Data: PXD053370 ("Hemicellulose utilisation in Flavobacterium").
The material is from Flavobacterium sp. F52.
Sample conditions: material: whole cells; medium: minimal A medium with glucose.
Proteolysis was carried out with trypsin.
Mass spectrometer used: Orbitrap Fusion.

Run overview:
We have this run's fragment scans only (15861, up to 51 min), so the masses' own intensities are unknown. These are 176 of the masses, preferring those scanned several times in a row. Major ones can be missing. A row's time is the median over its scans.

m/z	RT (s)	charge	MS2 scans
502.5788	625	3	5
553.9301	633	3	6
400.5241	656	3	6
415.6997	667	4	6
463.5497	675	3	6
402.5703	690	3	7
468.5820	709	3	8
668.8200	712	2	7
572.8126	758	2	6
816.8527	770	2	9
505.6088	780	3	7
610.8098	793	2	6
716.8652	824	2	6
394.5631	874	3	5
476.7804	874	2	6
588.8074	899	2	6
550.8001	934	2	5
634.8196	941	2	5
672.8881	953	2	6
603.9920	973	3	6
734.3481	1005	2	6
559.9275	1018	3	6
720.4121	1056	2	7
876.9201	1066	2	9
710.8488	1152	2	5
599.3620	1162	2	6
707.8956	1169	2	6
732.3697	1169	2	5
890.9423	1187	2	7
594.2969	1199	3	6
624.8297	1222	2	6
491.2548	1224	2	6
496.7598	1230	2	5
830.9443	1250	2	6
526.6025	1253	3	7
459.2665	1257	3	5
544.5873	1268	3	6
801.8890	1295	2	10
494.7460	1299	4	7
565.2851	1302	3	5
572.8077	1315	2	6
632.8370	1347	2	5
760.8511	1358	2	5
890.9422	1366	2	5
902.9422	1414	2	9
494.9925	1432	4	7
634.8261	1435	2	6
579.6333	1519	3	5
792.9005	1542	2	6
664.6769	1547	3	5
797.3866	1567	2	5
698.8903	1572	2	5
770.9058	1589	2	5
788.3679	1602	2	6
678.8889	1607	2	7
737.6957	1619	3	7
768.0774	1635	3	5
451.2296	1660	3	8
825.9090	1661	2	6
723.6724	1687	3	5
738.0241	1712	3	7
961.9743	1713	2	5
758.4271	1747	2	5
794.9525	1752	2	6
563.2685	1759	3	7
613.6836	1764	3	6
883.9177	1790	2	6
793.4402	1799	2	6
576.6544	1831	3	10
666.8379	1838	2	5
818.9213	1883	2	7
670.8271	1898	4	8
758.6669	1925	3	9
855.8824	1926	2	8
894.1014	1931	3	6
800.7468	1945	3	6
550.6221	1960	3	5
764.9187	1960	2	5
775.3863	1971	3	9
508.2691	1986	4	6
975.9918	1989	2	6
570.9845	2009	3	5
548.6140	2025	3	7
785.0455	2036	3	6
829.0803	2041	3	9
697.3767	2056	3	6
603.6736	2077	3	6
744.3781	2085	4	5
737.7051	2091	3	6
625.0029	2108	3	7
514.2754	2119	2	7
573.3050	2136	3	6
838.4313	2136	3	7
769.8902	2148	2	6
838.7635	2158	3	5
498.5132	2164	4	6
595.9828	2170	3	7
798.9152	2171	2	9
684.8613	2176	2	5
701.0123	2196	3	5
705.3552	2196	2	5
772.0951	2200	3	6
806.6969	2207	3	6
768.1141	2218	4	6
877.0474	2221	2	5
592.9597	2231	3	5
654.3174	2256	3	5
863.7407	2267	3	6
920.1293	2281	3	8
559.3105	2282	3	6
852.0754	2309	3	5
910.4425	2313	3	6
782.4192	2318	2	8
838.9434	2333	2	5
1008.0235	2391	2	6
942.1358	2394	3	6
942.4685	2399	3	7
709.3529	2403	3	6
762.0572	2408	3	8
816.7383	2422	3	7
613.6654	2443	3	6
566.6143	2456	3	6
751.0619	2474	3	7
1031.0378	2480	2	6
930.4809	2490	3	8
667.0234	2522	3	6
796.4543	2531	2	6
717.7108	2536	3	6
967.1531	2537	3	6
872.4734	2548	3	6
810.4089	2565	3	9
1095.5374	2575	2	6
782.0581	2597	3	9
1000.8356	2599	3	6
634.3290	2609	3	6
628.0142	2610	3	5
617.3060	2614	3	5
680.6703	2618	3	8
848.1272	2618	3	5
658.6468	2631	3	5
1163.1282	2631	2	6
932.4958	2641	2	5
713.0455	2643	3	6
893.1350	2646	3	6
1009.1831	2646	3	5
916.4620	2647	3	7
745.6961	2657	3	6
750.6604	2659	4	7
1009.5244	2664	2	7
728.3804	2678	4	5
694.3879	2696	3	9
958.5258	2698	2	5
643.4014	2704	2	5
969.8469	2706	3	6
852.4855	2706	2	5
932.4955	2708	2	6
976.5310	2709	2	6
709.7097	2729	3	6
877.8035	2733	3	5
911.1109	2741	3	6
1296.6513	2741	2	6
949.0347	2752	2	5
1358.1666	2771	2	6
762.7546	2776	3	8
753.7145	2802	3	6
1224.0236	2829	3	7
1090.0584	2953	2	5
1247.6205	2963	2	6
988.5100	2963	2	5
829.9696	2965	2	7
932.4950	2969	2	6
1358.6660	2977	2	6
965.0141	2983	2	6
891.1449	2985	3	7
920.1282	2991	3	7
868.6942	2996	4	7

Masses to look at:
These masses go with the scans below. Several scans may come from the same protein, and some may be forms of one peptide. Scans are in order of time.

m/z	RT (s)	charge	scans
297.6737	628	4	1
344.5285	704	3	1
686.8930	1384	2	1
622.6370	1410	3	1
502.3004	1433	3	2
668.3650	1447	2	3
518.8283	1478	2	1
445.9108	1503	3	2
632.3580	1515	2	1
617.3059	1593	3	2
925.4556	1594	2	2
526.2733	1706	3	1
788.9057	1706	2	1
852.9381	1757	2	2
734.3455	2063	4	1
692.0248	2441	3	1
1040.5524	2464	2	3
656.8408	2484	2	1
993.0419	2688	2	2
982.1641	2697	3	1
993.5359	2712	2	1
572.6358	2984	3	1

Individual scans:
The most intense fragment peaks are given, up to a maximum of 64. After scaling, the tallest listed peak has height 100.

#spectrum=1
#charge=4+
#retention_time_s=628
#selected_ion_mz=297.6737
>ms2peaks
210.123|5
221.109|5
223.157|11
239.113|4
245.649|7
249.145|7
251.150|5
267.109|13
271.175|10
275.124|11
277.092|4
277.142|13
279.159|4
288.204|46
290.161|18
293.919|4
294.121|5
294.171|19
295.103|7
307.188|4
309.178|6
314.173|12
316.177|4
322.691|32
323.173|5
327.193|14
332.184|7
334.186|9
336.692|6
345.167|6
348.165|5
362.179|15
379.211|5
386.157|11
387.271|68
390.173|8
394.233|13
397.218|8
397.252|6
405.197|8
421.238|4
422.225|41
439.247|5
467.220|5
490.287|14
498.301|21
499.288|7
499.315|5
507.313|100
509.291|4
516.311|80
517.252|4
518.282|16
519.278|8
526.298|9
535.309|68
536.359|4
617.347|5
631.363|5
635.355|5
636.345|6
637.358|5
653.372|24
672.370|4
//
Match: RHQLHEVIR
Conf.: 0.99
Lower-ranked matches: n/a
Source protein: starch synthase (glgA_2, A0A1G5CD06, Flavobacterium anhuiense)
Annotation:
  223.157 LH-CO internal
  239.113 HE-CO internal
  251.150 LH internal
  267.109 HE internal
  271.175 y2-NH3
  277.142 b2-NH3
  288.204 y2
  294.171 b2
  327.193 y5 2+
  336.692 b5 2+
  379.211 HQL internal
  387.271 y3
  394.233 a3
  405.197 b3-NH3
  422.225 b3
  439.247 y7-NH3 2+
  498.301 y4-H2O
  499.288 y4-NH3
  507.313 a4
  516.311 y4
  518.282 b4-NH3
  535.309 b4
  635.355 y5-H2O
  636.345 y5-NH3
  653.372 y5
  672.370 b5

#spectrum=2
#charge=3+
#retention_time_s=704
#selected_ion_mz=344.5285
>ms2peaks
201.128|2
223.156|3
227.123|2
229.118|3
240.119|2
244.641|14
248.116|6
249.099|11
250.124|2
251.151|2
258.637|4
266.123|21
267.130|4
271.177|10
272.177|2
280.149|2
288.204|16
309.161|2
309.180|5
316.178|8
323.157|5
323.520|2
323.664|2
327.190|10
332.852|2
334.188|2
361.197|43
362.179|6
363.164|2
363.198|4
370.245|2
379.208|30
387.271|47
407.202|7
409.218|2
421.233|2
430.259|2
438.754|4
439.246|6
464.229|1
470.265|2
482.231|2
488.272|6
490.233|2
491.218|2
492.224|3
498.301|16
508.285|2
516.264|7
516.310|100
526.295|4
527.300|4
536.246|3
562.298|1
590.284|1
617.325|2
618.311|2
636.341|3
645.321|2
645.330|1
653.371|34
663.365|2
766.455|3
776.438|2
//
Relative to scan 1, this peptide measures about 156.10 Da lighter. Shared peaks include that scan's y2, y3, y4, y5 and y5 2+. Moved by the same mass, divided by the ion's charge: that scan's b3 to 266.123 (b2 here), b4 to 379.208 (b3 here), b5 to 516.264 (b4 here), b5 2+ to 258.637 (b4 2+ here).
Match: HQLHEVIR
Conf.: 0.99
Lower-ranked matches: n/a
Source protein: starch synthase (glgA_2, A0A1G5CD06, Flavobacterium anhuiense)
Annotation:
  223.156 LH-CO internal
  229.118 EV internal
  248.116 b2-H2O
  249.099 b2-NH3
  250.124 b4-NH3 2+
  251.151 LH internal
  258.637 b4 2+
  266.123 b2
  271.177 y2-NH3
  288.204 y2
  323.157 b5 2+
  327.190 y5 2+
  361.197 b3-H2O
  362.179 b3-NH3
  370.245 y3-NH3
  379.208 b3
  387.271 y3
  438.754 y7-H2O 2+
  439.246 y7-NH3 2+
  488.272 a4
  498.301 y4-H2O
  516.264 b4
  516.310 y4
  636.341 y5-NH3
  645.321 b5
  653.371 y5
  766.455 y6

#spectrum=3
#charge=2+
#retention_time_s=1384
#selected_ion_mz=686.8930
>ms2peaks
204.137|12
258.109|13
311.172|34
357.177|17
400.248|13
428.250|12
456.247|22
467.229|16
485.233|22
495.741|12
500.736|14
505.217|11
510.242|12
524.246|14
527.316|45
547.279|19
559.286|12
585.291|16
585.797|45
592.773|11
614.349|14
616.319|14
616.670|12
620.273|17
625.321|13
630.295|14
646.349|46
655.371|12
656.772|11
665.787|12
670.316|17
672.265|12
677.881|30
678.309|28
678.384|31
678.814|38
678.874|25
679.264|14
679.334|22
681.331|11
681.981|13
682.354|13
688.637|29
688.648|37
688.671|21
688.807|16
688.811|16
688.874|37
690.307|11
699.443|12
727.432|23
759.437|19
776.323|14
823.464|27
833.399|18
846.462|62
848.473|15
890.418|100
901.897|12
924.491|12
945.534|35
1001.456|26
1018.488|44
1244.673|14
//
Match: KGEIVSIVGASGAGK
Conf.: 0.99
Lower-ranked matches: n/a
Source protein: ABC transporter-like protein (NU08_3608, A0A444VUD7, Flavobacterium anhuiense)
Annotation:
  204.137 y2
  428.250 b4
  527.316 b5
  547.279 y7
  614.349 b6
  646.349 y8
  677.881 prec-H2O 2+
  678.384 prec-NH3 2+
  727.432 b7
  759.437 y9
  846.462 y10
  945.534 y11
  1244.673 y14
Looks chimeric with: EAGVQGFTEPDPK, 2+, precursor 687.83. Ions: b3 258.109, b4 357.177, y4 456.247, b5 485.233, y7 833.399, y8 890.418

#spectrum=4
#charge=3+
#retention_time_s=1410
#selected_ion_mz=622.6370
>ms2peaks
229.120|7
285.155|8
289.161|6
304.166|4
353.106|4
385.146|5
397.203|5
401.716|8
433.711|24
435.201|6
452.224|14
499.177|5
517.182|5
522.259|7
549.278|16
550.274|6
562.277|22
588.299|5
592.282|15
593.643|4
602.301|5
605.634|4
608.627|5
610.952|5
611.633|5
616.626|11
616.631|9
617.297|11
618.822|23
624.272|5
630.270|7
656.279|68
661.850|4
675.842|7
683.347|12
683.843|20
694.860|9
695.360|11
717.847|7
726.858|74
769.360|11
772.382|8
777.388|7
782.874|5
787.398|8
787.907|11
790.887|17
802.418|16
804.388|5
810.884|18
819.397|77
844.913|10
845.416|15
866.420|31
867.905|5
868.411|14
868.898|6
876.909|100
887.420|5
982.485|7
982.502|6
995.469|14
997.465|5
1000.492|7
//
Match: IDGQSEIKEPIGM[+15.9949]YGGR
Conf.: 0.99
Lower-ranked matches: n/a
Source protein: Cell division protein FtsA (ftsA, A0A444W1T8, Flavobacterium anhuiense)
Annotation:
  229.120 b2
  289.161 y3
  401.716 y8-CH4SO 2+
  433.711 y8 2+
  435.201 y4-NH3
  452.224 y4
  549.278 b10 2+
  562.277 y10 2+
  592.282 y6-CH4SO
  616.631 prec-H2O 3+
  618.822 y11 2+
  630.270 b6
  656.279 y6
  683.347 y12 2+
  683.843 y12 2+ iso1
  694.860 y13-CH4SO 2+
  695.360 y13-CH4SO 2+ iso1
  717.847 y13-H2O 2+
  726.858 y13 2+
  769.360 y7
  787.398 y15-CH4SO 2+
  790.887 y14 2+
  802.418 y8-CH4SO
  810.884 y15-NH3 2+
  819.397 y15 2+
  844.913 y16-CH4SO 2+
  845.416 y16-CH4SO 2+ iso1
  866.420 y8
  867.905 y16-H2O 2+
  876.909 y16 2+
  982.485 b9-H2O
  995.469 y9
  1000.492 b9

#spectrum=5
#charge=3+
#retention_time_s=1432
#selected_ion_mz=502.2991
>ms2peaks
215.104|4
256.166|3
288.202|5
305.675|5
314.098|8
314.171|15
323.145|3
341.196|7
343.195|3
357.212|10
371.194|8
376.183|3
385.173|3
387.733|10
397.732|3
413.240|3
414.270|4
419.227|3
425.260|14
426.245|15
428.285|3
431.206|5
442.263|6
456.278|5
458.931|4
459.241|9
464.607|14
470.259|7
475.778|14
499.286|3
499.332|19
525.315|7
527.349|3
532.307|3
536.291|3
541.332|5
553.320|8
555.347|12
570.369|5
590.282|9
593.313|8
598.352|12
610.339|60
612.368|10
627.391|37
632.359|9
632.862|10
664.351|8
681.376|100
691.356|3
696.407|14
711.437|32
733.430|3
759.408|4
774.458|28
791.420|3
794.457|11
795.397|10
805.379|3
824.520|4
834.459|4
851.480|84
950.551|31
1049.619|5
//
Match: IKDVVVGIAGQHIR
Conf.: 0.99
Lower-ranked matches: n/a
Source protein: Cell division protein FtsA (ftsA, A0A444W1T8, Flavobacterium anhuiense)
Annotation:
  215.104 DV internal
  256.166 VVG internal
  288.202 y2
  305.675 y5 2+
  314.171 DVV internal
  323.145 GQH internal
  343.195 KDV internal
  357.212 b3
  397.732 y7 2+
  413.240 DVVV internal
  425.260 y3
  426.245 y8 2+
  428.285 a4
  442.263 KDVV internal
  456.278 b4
  464.607 y13 3+
  475.778 y9 2+
  525.315 y10 2+
  527.349 a5
  532.307 b11-NH3 2+
  536.291 y4-NH3
  553.320 y4
  555.347 b5
  593.313 y5-NH3
  610.339 y5
  632.359 y12 2+
  632.862 y12 2+ iso1
  664.351 y6-NH3
  681.376 y6
  696.407 y13 2+
  711.437 b7
  794.457 y7
  824.520 b8
  834.459 y8-NH3
  851.480 y8
  950.551 y9
  1049.619 y10

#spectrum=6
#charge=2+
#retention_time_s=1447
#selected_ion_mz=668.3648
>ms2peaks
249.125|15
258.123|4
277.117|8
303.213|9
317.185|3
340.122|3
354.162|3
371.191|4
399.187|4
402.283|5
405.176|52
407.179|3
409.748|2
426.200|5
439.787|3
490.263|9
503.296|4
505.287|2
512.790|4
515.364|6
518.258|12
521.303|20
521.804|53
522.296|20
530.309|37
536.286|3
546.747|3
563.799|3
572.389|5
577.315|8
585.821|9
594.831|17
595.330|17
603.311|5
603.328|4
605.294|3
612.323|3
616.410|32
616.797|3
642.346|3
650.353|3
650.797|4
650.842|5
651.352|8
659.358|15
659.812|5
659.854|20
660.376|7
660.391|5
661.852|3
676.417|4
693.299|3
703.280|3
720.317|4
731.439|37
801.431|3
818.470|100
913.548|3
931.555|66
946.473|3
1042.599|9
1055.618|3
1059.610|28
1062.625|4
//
Match: FEQLSDTLVKR
Conf.: 0.99
Lower-ranked matches: n/a
Annotation:
  249.125 a2
  277.117 b2
  303.213 y2
  371.191 EQL internal
  402.283 y3
  405.176 b3
  490.263 a4
  515.364 y4
  518.258 b4
  521.303 y9-H2O 2+
  530.309 y9 2+
  585.821 y10-H2O 2+
  594.831 y10 2+
  595.330 y10 2+ iso1
  605.294 b5
  616.410 y5
  659.358 prec-H2O 2+
  659.854 prec-NH3 2+
  720.317 b6
  731.439 y6
  818.470 y7
  913.548 y8-H2O
  931.555 y8
  1059.610 y9

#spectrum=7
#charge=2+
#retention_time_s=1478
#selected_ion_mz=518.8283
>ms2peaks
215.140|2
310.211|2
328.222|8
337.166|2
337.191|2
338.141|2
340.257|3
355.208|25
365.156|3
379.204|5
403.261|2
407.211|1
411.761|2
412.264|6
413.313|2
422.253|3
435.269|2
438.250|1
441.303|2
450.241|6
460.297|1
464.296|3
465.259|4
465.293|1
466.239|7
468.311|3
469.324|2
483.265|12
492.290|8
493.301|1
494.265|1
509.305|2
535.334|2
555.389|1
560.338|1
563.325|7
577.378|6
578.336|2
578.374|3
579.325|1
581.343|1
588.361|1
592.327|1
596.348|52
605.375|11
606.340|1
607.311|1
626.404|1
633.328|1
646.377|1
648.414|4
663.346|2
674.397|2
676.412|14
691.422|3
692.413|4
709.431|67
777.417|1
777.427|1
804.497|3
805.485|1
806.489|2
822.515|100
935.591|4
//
Match: TILLLQHAK
Conf.: 0.99
Lower-ranked matches: n/a
Annotation:
  215.140 b2
  310.211 b3-H2O
  328.222 b3
  340.257 ILL internal
  355.208 y3
  379.204 LQH internal
  411.761 y7 2+
  413.313 a4
  441.303 b4
  450.241 LQHA internal
  466.239 y4-NH3
  468.311 y8 2+
  483.265 y4
  492.290 LLQH internal
  579.325 y5-NH3
  596.348 y5
  692.413 y6-NH3
  709.431 y6
  805.485 y7-NH3
  822.515 y7
  935.591 y8

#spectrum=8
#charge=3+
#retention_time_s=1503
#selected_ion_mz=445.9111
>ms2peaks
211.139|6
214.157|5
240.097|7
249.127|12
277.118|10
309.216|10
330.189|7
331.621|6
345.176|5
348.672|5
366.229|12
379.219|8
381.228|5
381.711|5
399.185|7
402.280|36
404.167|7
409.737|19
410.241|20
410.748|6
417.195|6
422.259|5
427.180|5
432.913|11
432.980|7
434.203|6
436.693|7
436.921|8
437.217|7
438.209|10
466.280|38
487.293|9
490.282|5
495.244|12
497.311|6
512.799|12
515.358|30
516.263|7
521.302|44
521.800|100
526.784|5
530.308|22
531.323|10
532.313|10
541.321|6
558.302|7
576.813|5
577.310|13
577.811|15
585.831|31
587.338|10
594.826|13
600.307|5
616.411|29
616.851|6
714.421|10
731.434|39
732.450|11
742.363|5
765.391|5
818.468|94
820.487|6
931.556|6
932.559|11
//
The same neutral mass as scan 6, at another charge. Shared peaks include scan 6's y3, y4, y5, y6, y7, y8, y9 2+ and y10 2+.
Match: FEQLSDTLVKR
Conf.: 0.99
Lower-ranked matches: n/a
Annotation:
  249.127 a2
  277.118 b2
  366.229 y6 2+
  402.280 y3
  409.737 y7 2+
  417.195 LSDT internal
  466.280 y8 2+
  515.358 y4
  521.302 y9-H2O 2+
  521.800 y9-NH3 2+
  530.308 y9 2+
  585.831 y10-H2O 2+
  594.826 y10 2+
  616.411 y5
  714.421 y6-NH3
  731.434 y6
  818.468 y7
  931.556 y8

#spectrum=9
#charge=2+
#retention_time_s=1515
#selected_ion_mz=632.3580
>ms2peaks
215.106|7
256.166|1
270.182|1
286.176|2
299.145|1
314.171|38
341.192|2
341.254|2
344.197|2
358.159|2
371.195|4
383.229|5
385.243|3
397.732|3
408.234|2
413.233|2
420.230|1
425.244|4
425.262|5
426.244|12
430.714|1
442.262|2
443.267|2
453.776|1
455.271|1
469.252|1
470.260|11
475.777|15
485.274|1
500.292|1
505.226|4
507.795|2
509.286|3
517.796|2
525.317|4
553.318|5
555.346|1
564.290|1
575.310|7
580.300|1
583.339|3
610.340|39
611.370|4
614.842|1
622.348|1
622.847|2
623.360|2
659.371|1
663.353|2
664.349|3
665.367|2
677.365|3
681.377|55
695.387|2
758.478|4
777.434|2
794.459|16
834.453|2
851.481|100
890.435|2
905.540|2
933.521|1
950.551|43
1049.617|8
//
Compared with scan 5, the neutral mass is about 241.17 Da lighter. Recurring here: that scan's y7, y7 2+, y8, y8 2+, y9, y9 2+, y10 and y10 2+. Moved by the same mass: that scan's b4 to 215.106 (b2 here), b5 to 314.171 (b3 here), b7 to 470.260 (b5 here), b8 to 583.339 (b6 here).
Match: DVVVGIAGQHIR
Conf.: 0.99
Lower-ranked matches: n/a
Source protein: Cell division protein FtsA (ftsA, A0A444W1T8, Flavobacterium anhuiense)
Annotation:
  215.106 b2
  256.166 VVG internal
  270.182 VGI internal
  286.176 a3
  314.171 b3
  341.192 y6 2+
  385.243 a4
  397.732 y7 2+
  408.234 y3-NH3
  413.233 b4
  425.262 y3
  426.244 y8 2+
  442.262 a5
  470.260 b5
  475.777 y9 2+
  525.317 y10 2+
  553.318 y4
  555.346 a6
  583.339 b6
  610.340 y5
  623.360 prec-H2O 2+
  664.349 y6-NH3
  681.377 y6
  777.434 y7-NH3
  794.459 y7
  834.453 y8-NH3
  851.481 y8
  933.521 y9-NH3
  950.551 y9
  1049.617 y10

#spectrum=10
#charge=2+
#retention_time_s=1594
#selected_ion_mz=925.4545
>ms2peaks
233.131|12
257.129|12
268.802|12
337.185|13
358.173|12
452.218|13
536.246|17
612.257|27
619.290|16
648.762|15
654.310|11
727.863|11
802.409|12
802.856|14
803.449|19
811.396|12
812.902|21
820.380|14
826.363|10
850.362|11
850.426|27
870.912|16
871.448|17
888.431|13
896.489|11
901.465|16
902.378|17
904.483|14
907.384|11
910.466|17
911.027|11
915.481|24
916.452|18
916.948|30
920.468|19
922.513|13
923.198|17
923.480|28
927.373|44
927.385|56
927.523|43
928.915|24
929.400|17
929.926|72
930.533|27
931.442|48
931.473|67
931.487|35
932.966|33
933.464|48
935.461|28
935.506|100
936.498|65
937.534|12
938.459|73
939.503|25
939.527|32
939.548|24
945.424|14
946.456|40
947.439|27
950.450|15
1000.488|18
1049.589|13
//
Against scan 4, the neutral mass is about 15.99 Da lighter. The peaks in common include that scan's b9 and y4. Moved by the same mass, divided by the ion's charge: that scan's y8 to 850.426, y15 2+ to 811.396.
Match: IDGQSEIKEPIGMYGGR
Conf.: 0.90
Lower-ranked matches: n/a
Source protein: Cell division protein FtsA (ftsA, A0A444W1T8, Flavobacterium anhuiense)
Annotation:
  452.218 y4
  612.257 b6-H2O
  811.396 y15 2+
  850.426 y8
  871.448 b8
  916.452 prec-H2O 2+
  916.948 prec-NH3 2+
  1000.488 b9

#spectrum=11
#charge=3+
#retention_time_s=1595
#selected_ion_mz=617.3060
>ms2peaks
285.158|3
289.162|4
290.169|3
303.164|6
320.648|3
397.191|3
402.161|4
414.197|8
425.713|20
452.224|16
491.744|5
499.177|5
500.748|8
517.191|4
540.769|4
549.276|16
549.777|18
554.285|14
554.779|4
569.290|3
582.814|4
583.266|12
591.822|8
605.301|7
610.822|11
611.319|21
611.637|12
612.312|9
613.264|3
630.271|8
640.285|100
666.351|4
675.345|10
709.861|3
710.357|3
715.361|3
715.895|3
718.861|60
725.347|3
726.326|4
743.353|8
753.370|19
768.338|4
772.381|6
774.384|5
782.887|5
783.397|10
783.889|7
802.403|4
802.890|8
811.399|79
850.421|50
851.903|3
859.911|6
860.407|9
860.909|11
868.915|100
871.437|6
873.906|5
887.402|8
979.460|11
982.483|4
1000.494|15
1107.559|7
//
Same neutral mass as scan 10, at another charge and at about the same time. Shared peaks include that scan's b9, y4, y8 and y15 2+.
Match: IDGQSEIKEPIGMYGGR
Conf.: 0.99
Lower-ranked matches: n/a
Source protein: Cell division protein FtsA (ftsA, A0A444W1T8, Flavobacterium anhuiense)
Annotation:
  289.162 y3
  320.648 y6 2+
  402.161 GQSE internal
  414.197 b4
  425.713 y8 2+
  452.224 y4
  491.744 b9-H2O 2+
  500.748 b9 2+
  540.769 b10-NH3 2+
  549.276 b10 2+
  549.777 b10 2+ iso1
  554.285 y10 2+
  583.266 y5
  610.822 y11 2+
  611.637 prec-NH3 3+
  630.271 b6
  640.285 y6
  675.345 y12 2+
  709.861 y13-H2O 2+
  710.357 y13-NH3 2+
  715.361 a7
  718.861 y13 2+
  725.347 b7-H2O
  726.326 b7-NH3
  743.353 b7
  753.370 y7
  772.381 b14-H2O 2+
  774.384 y14-NH3 2+
  782.887 y14 2+
  802.403 y15-H2O 2+
  802.890 y15-NH3 2+
  811.399 y15 2+
  850.421 y8
  859.911 y16-H2O 2+
  860.407 y16-NH3 2+
  860.909 y16-NH3 2+ iso1
  868.915 y16 2+
  979.460 y9
  982.483 b9-H2O
  1000.494 b9
  1107.559 y10

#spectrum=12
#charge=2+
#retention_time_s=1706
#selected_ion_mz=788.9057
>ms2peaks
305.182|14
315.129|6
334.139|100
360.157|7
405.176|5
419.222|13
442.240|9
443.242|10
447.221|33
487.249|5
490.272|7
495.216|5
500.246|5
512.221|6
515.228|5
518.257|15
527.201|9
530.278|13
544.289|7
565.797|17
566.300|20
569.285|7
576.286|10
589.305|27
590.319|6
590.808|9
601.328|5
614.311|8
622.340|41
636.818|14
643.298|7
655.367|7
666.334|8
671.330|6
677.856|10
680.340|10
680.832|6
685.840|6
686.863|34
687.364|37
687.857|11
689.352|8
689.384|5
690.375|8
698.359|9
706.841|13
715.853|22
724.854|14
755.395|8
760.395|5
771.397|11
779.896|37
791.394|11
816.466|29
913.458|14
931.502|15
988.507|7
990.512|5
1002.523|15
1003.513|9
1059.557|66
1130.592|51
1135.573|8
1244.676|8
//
Match: GFEIAGADKVFHSAK
Conf.: 0.99
Lower-ranked matches: n/a
Source protein: Glycosyl hydrolases family 2, sugar binding domain (BB050_01796, A0AAC9D3K8, Flavobacterium anhuiense)
Annotation:
  305.182 y3
  315.129 AGAD internal
  334.139 b3
  442.240 y4
  447.221 b4
  500.246 b5-H2O
  518.257 b5
  530.278 y10 2+
  565.797 y11 2+
  566.300 y11 2+ iso1
  589.305 y5
  622.340 y12 2+
  636.818 b12 2+
  671.330 b13-H2O 2+
  677.856 y13-H2O 2+
  680.340 b13 2+
  686.863 y13 2+
  687.364 y13 2+ iso1
  706.841 b14-H2O 2+
  715.853 b14 2+
  760.395 y14 2+
  779.896 prec-H2O 2+
  816.466 y7
  931.502 y8
  988.507 b10
  1002.523 y9
  1059.557 y10
  1130.592 y11
  1135.573 b11

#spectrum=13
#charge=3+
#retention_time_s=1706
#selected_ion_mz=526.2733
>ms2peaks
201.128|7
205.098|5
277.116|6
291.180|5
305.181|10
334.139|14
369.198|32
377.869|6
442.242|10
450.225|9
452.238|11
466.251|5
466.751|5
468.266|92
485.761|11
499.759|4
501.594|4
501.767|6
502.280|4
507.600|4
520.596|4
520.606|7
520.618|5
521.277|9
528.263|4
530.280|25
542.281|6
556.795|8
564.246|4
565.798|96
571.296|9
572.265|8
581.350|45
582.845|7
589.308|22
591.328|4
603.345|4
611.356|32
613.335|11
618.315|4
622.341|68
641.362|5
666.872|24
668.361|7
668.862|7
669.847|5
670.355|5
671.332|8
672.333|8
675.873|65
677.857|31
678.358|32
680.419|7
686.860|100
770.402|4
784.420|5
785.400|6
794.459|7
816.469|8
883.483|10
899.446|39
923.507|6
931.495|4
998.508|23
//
The same neutral mass as scan 12, in a different charge state and at about the same time. Shared peaks include scan 12's y4, y5, y7, y8, y10 2+, y11 2+, y12 2+ and y13 2+.
Match: GFEIAGADKVFHSAK
Conf.: 0.99
Lower-ranked matches: n/a
Source protein: Glycosyl hydrolases family 2, sugar binding domain (BB050_01796, A0AAC9D3K8, Flavobacterium anhuiense)
Annotation:
  205.098 b2
  277.116 FE internal
  305.181 y3
  334.139 b3
  442.242 y4
  466.251 y8 2+
  466.751 y8 2+ iso1
  501.767 y9 2+
  520.596 prec-NH3 3+
  521.277 y10-H2O 2+
  530.280 y10 2+
  556.795 y11-H2O 2+
  565.798 y11 2+
  571.296 y5-H2O
  589.308 y5
  613.335 y12-H2O 2+
  622.341 y12 2+
  671.332 b13-H2O 2+
  677.857 y13-H2O 2+
  678.358 y13-H2O 2+ iso1
  686.860 y13 2+
  816.469 y7
  931.495 y8

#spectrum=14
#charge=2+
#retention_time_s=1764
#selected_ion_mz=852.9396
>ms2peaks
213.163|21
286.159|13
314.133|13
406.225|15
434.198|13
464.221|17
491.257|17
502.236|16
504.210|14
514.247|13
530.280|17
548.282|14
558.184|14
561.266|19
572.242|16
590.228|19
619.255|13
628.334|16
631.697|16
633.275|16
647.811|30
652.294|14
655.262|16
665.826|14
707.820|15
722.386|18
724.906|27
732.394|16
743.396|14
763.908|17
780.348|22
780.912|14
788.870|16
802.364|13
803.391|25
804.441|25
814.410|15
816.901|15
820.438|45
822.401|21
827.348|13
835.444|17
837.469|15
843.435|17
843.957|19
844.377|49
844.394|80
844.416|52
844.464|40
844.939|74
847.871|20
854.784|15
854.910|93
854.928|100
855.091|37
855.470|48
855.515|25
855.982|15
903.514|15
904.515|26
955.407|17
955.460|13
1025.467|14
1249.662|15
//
Match: MEKDNIAVGLDIGTTK
Conf.: 0.90
Lower-ranked matches: n/a
Source protein: Cell division protein FtsA (ftsA, A0A444W1T8, Flavobacterium anhuiense)
Annotation:
  406.225 y4
  504.210 b4
  802.364 b7
  804.441 y8
  843.957 prec-H2O 2+
  844.416 prec-NH3 2+
  903.514 y9

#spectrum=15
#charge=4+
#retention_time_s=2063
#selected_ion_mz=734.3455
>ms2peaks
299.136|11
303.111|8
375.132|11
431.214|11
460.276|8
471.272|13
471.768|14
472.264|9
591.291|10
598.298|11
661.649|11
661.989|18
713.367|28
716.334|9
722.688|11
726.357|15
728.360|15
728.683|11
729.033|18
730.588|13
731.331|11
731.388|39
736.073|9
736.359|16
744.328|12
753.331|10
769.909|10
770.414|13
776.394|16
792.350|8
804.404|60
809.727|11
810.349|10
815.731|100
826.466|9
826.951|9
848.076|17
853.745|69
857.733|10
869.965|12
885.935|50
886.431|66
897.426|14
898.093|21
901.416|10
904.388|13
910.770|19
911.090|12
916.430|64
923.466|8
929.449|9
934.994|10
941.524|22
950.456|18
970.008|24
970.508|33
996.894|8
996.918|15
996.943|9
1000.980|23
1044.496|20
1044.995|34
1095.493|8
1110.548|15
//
Match: unidentified

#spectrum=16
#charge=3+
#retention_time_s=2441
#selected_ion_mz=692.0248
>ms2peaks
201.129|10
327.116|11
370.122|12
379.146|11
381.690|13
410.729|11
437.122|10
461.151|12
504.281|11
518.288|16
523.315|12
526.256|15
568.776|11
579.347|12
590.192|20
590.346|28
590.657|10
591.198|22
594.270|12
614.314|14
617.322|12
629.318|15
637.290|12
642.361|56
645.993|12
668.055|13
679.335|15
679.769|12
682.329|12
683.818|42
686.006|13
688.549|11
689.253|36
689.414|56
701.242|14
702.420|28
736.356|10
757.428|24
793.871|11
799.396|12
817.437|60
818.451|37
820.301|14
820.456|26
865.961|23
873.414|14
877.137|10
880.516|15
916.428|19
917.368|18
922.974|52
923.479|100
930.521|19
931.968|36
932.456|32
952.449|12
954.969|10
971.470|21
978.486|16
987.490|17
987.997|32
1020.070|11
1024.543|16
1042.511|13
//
Match: no peptide assigned

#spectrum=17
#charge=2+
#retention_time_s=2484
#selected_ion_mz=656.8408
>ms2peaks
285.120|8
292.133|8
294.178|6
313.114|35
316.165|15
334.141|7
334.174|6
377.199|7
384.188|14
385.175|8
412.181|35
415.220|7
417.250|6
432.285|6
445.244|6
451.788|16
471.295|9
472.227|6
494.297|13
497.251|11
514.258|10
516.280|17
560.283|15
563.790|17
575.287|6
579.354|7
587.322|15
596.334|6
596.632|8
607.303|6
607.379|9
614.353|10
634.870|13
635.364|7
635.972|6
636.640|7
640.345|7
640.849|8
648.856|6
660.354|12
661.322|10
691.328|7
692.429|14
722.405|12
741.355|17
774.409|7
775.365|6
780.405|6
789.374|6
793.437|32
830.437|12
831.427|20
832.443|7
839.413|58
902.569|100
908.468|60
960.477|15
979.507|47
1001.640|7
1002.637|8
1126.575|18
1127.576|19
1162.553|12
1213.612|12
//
Match: VSFADADLSLFK
Conf.: 0.98
Lower-ranked matches: n/a
Source protein: Uncharacterized protein (BWK62_11805, A0A246G8U4, Flavobacterium columnare)
Annotation:
  294.178 y2
  316.165 b3-H2O
  334.141 FAD internal
  334.174 b3
  494.297 y4
  563.790 y10 2+
  607.303 y11 2+
  607.379 y5
  722.405 y6
  793.437 y7
  908.468 y8
  979.507 y9
  1126.575 y10
  1127.576 y10 iso1
  1213.612 y11
Looks chimeric with: YQPVTFAAMEGIFHTEK, 3+, precursor 656.99. Ions: y3 377.199, y4 514.258, y6 774.409, y7 831.427, y8 960.477, y10 1162.553

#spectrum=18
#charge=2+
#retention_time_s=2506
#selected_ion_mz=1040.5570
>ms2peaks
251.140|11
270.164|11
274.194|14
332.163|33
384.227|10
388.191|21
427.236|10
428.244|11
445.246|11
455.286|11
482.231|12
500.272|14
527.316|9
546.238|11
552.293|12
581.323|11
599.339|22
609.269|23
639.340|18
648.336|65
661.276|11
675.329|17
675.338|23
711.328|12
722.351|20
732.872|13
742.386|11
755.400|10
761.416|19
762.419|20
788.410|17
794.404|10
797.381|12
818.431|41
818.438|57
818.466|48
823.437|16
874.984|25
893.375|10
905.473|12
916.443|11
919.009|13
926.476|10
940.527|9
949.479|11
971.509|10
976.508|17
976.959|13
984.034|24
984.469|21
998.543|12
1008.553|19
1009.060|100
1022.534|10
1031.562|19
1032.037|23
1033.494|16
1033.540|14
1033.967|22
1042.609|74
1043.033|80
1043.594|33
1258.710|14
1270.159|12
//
Match: LAM[+15.9949]LPGEEIIHVLPQEFK
Conf.: 0.90
Lower-ranked matches: n/a
Source protein: Cell division protein FtsA (ftsA, A0A444W1T8, Flavobacterium anhuiense)
Annotation:
  332.163 b3
  427.236 b4-H2O
  445.246 b4
  648.336 y5
  761.416 y6
  818.438 y14 2+
  874.984 y15 2+
  1008.553 prec-CH4SO 2+
  1031.562 prec-H2O 2+
  1032.037 prec-NH3 2+

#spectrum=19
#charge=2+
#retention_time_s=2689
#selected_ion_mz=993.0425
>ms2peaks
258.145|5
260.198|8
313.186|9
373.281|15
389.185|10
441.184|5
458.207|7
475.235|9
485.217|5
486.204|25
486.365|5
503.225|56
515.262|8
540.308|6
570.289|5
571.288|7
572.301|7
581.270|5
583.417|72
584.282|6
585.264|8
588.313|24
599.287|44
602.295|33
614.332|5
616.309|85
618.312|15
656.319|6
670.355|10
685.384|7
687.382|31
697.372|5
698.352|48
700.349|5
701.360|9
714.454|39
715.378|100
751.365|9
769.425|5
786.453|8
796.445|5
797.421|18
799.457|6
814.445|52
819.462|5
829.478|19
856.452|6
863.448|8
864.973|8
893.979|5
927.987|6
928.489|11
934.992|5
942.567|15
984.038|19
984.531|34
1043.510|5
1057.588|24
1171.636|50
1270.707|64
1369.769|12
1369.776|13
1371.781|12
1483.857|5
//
Match: LSGMNLVVNDLDMPLIIK
Conf.: 0.99
Lower-ranked matches: n/a
Source protein: starch synthase (glgA_2, A0A1G5CD06, Flavobacterium anhuiense)
Annotation:
  258.145 b3
  260.198 y2
  313.186 VVN internal
  373.281 y3
  389.185 b4
  475.235 a5
  485.217 b5-H2O
  486.204 b5-NH3
  486.365 y4
  503.225 b5
  583.417 y5
  588.313 a6
  599.287 b6-NH3
  616.309 b6
  685.384 y12 2+
  687.382 a7
  697.372 b7-H2O
  698.352 b7-NH3
  714.454 y6
  715.378 b7
  786.453 a8
  796.445 b8-H2O
  797.421 b8-NH3
  814.445 b8
  829.478 y7
  927.987 y17-NH3 2+
  928.489 b9
  942.567 y8
  984.038 prec-H2O 2+
  984.531 prec-NH3 2+
  1043.510 b10
  1057.588 y9
  1171.636 y10
  1270.707 y11
  1369.776 y12

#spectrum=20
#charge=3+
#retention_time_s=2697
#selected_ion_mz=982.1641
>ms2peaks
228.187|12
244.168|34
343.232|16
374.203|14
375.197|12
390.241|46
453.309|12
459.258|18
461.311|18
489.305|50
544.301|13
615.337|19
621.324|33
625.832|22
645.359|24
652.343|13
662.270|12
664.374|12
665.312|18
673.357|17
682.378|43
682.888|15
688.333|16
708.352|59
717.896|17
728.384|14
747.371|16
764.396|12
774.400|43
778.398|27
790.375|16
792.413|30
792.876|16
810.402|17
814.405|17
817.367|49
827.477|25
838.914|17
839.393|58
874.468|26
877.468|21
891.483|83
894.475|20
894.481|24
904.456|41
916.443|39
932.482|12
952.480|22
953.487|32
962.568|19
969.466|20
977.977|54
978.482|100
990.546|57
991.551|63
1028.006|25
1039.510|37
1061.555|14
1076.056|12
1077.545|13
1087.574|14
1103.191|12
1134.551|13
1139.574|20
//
Match: ILYVSSEVVPYLAENEVSLMSYDVPK
Conf.: 0.90
Lower-ranked matches: n/a
Source protein: starch synthase (glgA_2, A0A1G5CD06, Flavobacterium anhuiense)
Annotation:
  244.168 y2
  343.232 y3
  390.241 b3
  459.258 VVPY internal
  461.311 a4
  489.305 b4
  621.324 y5
  645.359 b6-H2O
  688.333 PYLAEN internal
  708.352 y6
  774.400 b7-H2O
  792.413 b7
  838.914 y15-H2O 2+
  839.393 y7
  891.483 b8
  952.480 y8
  969.466 y17-NH3 2+
  977.977 y17 2+
  978.482 y17 2+ iso1
  990.546 b9
  991.551 b9 iso1
  1039.510 y9

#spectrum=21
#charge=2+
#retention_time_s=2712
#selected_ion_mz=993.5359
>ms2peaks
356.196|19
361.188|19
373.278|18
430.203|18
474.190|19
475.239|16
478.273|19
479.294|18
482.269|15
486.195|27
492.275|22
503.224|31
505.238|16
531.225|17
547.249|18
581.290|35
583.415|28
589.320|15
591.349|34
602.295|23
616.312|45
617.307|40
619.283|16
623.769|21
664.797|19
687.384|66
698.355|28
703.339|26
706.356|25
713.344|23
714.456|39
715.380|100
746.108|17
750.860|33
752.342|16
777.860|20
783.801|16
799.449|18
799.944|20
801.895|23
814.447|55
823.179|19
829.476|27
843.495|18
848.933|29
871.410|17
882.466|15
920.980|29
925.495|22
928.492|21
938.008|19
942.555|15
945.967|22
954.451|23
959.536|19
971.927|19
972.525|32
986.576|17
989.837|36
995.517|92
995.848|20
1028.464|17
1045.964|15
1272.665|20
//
Match: LSGMNLVVNDLDMPLIIK via the M+1 peak
Conf.: 0.55
Lower-ranked matches: LSGMNLVVN[+0.9840]DLDMPLIIK (confidence 0.30)
Source protein: starch synthase (glgA_2, A0A1G5CD06, Flavobacterium anhuiense)
Annotation, assuming the first:
  373.278 y3
  486.195 b5-NH3
  503.224 b5
  583.415 y5
  616.312 b6
  687.384 a7
  698.355 b7-NH3
  714.456 y6
  715.380 b7
  814.447 b8
  829.476 y7
  928.492 b9
  942.555 y8

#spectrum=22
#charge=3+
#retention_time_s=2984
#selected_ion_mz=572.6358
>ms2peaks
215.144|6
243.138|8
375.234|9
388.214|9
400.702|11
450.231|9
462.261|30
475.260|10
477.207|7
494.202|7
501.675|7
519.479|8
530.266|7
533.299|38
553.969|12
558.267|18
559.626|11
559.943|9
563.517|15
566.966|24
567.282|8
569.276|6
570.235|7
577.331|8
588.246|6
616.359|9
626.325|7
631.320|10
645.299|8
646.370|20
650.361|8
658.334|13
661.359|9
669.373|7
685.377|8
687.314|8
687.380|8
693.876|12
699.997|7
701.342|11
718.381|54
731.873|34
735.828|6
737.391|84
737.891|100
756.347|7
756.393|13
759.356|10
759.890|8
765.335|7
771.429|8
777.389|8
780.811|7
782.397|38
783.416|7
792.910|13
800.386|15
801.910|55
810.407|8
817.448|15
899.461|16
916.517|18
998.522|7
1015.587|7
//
Match: LESSFHVVVGQASSIR
Conf.: 0.99
Lower-ranked matches: n/a
Source protein: Cell division protein FtsA (ftsA, A0A444W1T8, Flavobacterium anhuiense)
Annotation:
  243.138 b2
  375.234 y3
  400.702 b7 2+
  450.231 b8 2+
  462.261 y4
  533.299 y5
  566.966 prec-NH3 3+
  650.361 y12 2+
  661.359 y6
  693.876 y13 2+
  718.381 y7
  737.391 y14 2+
  737.891 y14 2+ iso1
  792.910 y15-H2O 2+
  800.386 b7
  801.910 y15 2+
  817.448 y8
  899.461 b8
  916.517 y9
  998.522 b9
  1015.587 y10

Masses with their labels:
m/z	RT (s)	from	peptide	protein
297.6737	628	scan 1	RHQLHEVIR	starch synthase (A0A1G5CD06)
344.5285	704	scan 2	HQLHEVIR	starch synthase (A0A1G5CD06)
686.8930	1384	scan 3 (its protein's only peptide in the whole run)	KGEIVSIVGASGAGK	ABC transporter-like protein (A0A444VUD7) (rests on one peptide)
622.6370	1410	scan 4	IDGQSEIKEPIGM[+15.9949]YGGR	ftsA
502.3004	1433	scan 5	IKDVVVGIAGQHIR	ftsA
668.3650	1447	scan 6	FEQLSDTLVKR	-
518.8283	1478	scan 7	TILLLQHAK	-
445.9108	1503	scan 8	FEQLSDTLVKR	-
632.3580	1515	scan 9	DVVVGIAGQHIR	ftsA
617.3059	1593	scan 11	IDGQSEIKEPIGMYGGR	ftsA
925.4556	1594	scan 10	IDGQSEIKEPIGMYGGR	ftsA
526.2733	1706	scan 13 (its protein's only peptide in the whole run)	GFEIAGADKVFHSAK	Glycosyl hydrolases family 2, sugar binding domain (A0AAC9D3K8) (rests on one peptide)
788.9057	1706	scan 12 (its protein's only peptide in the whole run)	GFEIAGADKVFHSAK	Glycosyl hydrolases family 2, sugar binding domain (A0AAC9D3K8) (rests on one peptide)
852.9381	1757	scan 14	MEKDNIAVGLDIGTTK	ftsA
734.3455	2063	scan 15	unlabelled	-
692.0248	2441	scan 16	unlabelled	-
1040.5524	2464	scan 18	LAM[+15.9949]LPGEEIIHVLPQEFK	ftsA
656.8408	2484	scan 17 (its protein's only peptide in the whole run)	VSFADADLSLFK	Uncharacterized protein (A0A246G8U4) (rests on one peptide)
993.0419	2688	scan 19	LSGMNLVVNDLDMPLIIK	starch synthase (A0A1G5CD06)
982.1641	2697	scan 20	ILYVSSEVVPYLAENEVSLMSYDVPK	starch synthase (A0A1G5CD06)
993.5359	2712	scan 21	LSGMNLVVNDLDMPLIIK via the M+1 peak (uncertain)	starch synthase (A0A1G5CD06)
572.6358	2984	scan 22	LESSFHVVVGQASSIR	ftsA

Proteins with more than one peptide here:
- Scans 1, 2, 19, 20 and 21: 4 peptides of starch synthase (glgA_2, A0A1G5CD06, Flavobacterium anhuiense). These scans cover residues 6-31 and 54-80 of its 268 residues.
- Scans 4, 5, 9, 10, 11, 14, 18 and 22: 6 peptides of Cell division protein FtsA (ftsA, A0A444W1T8, Flavobacterium anhuiense). These scans cover residues 1-16, 73-86 and 118-168 of its 468 residues.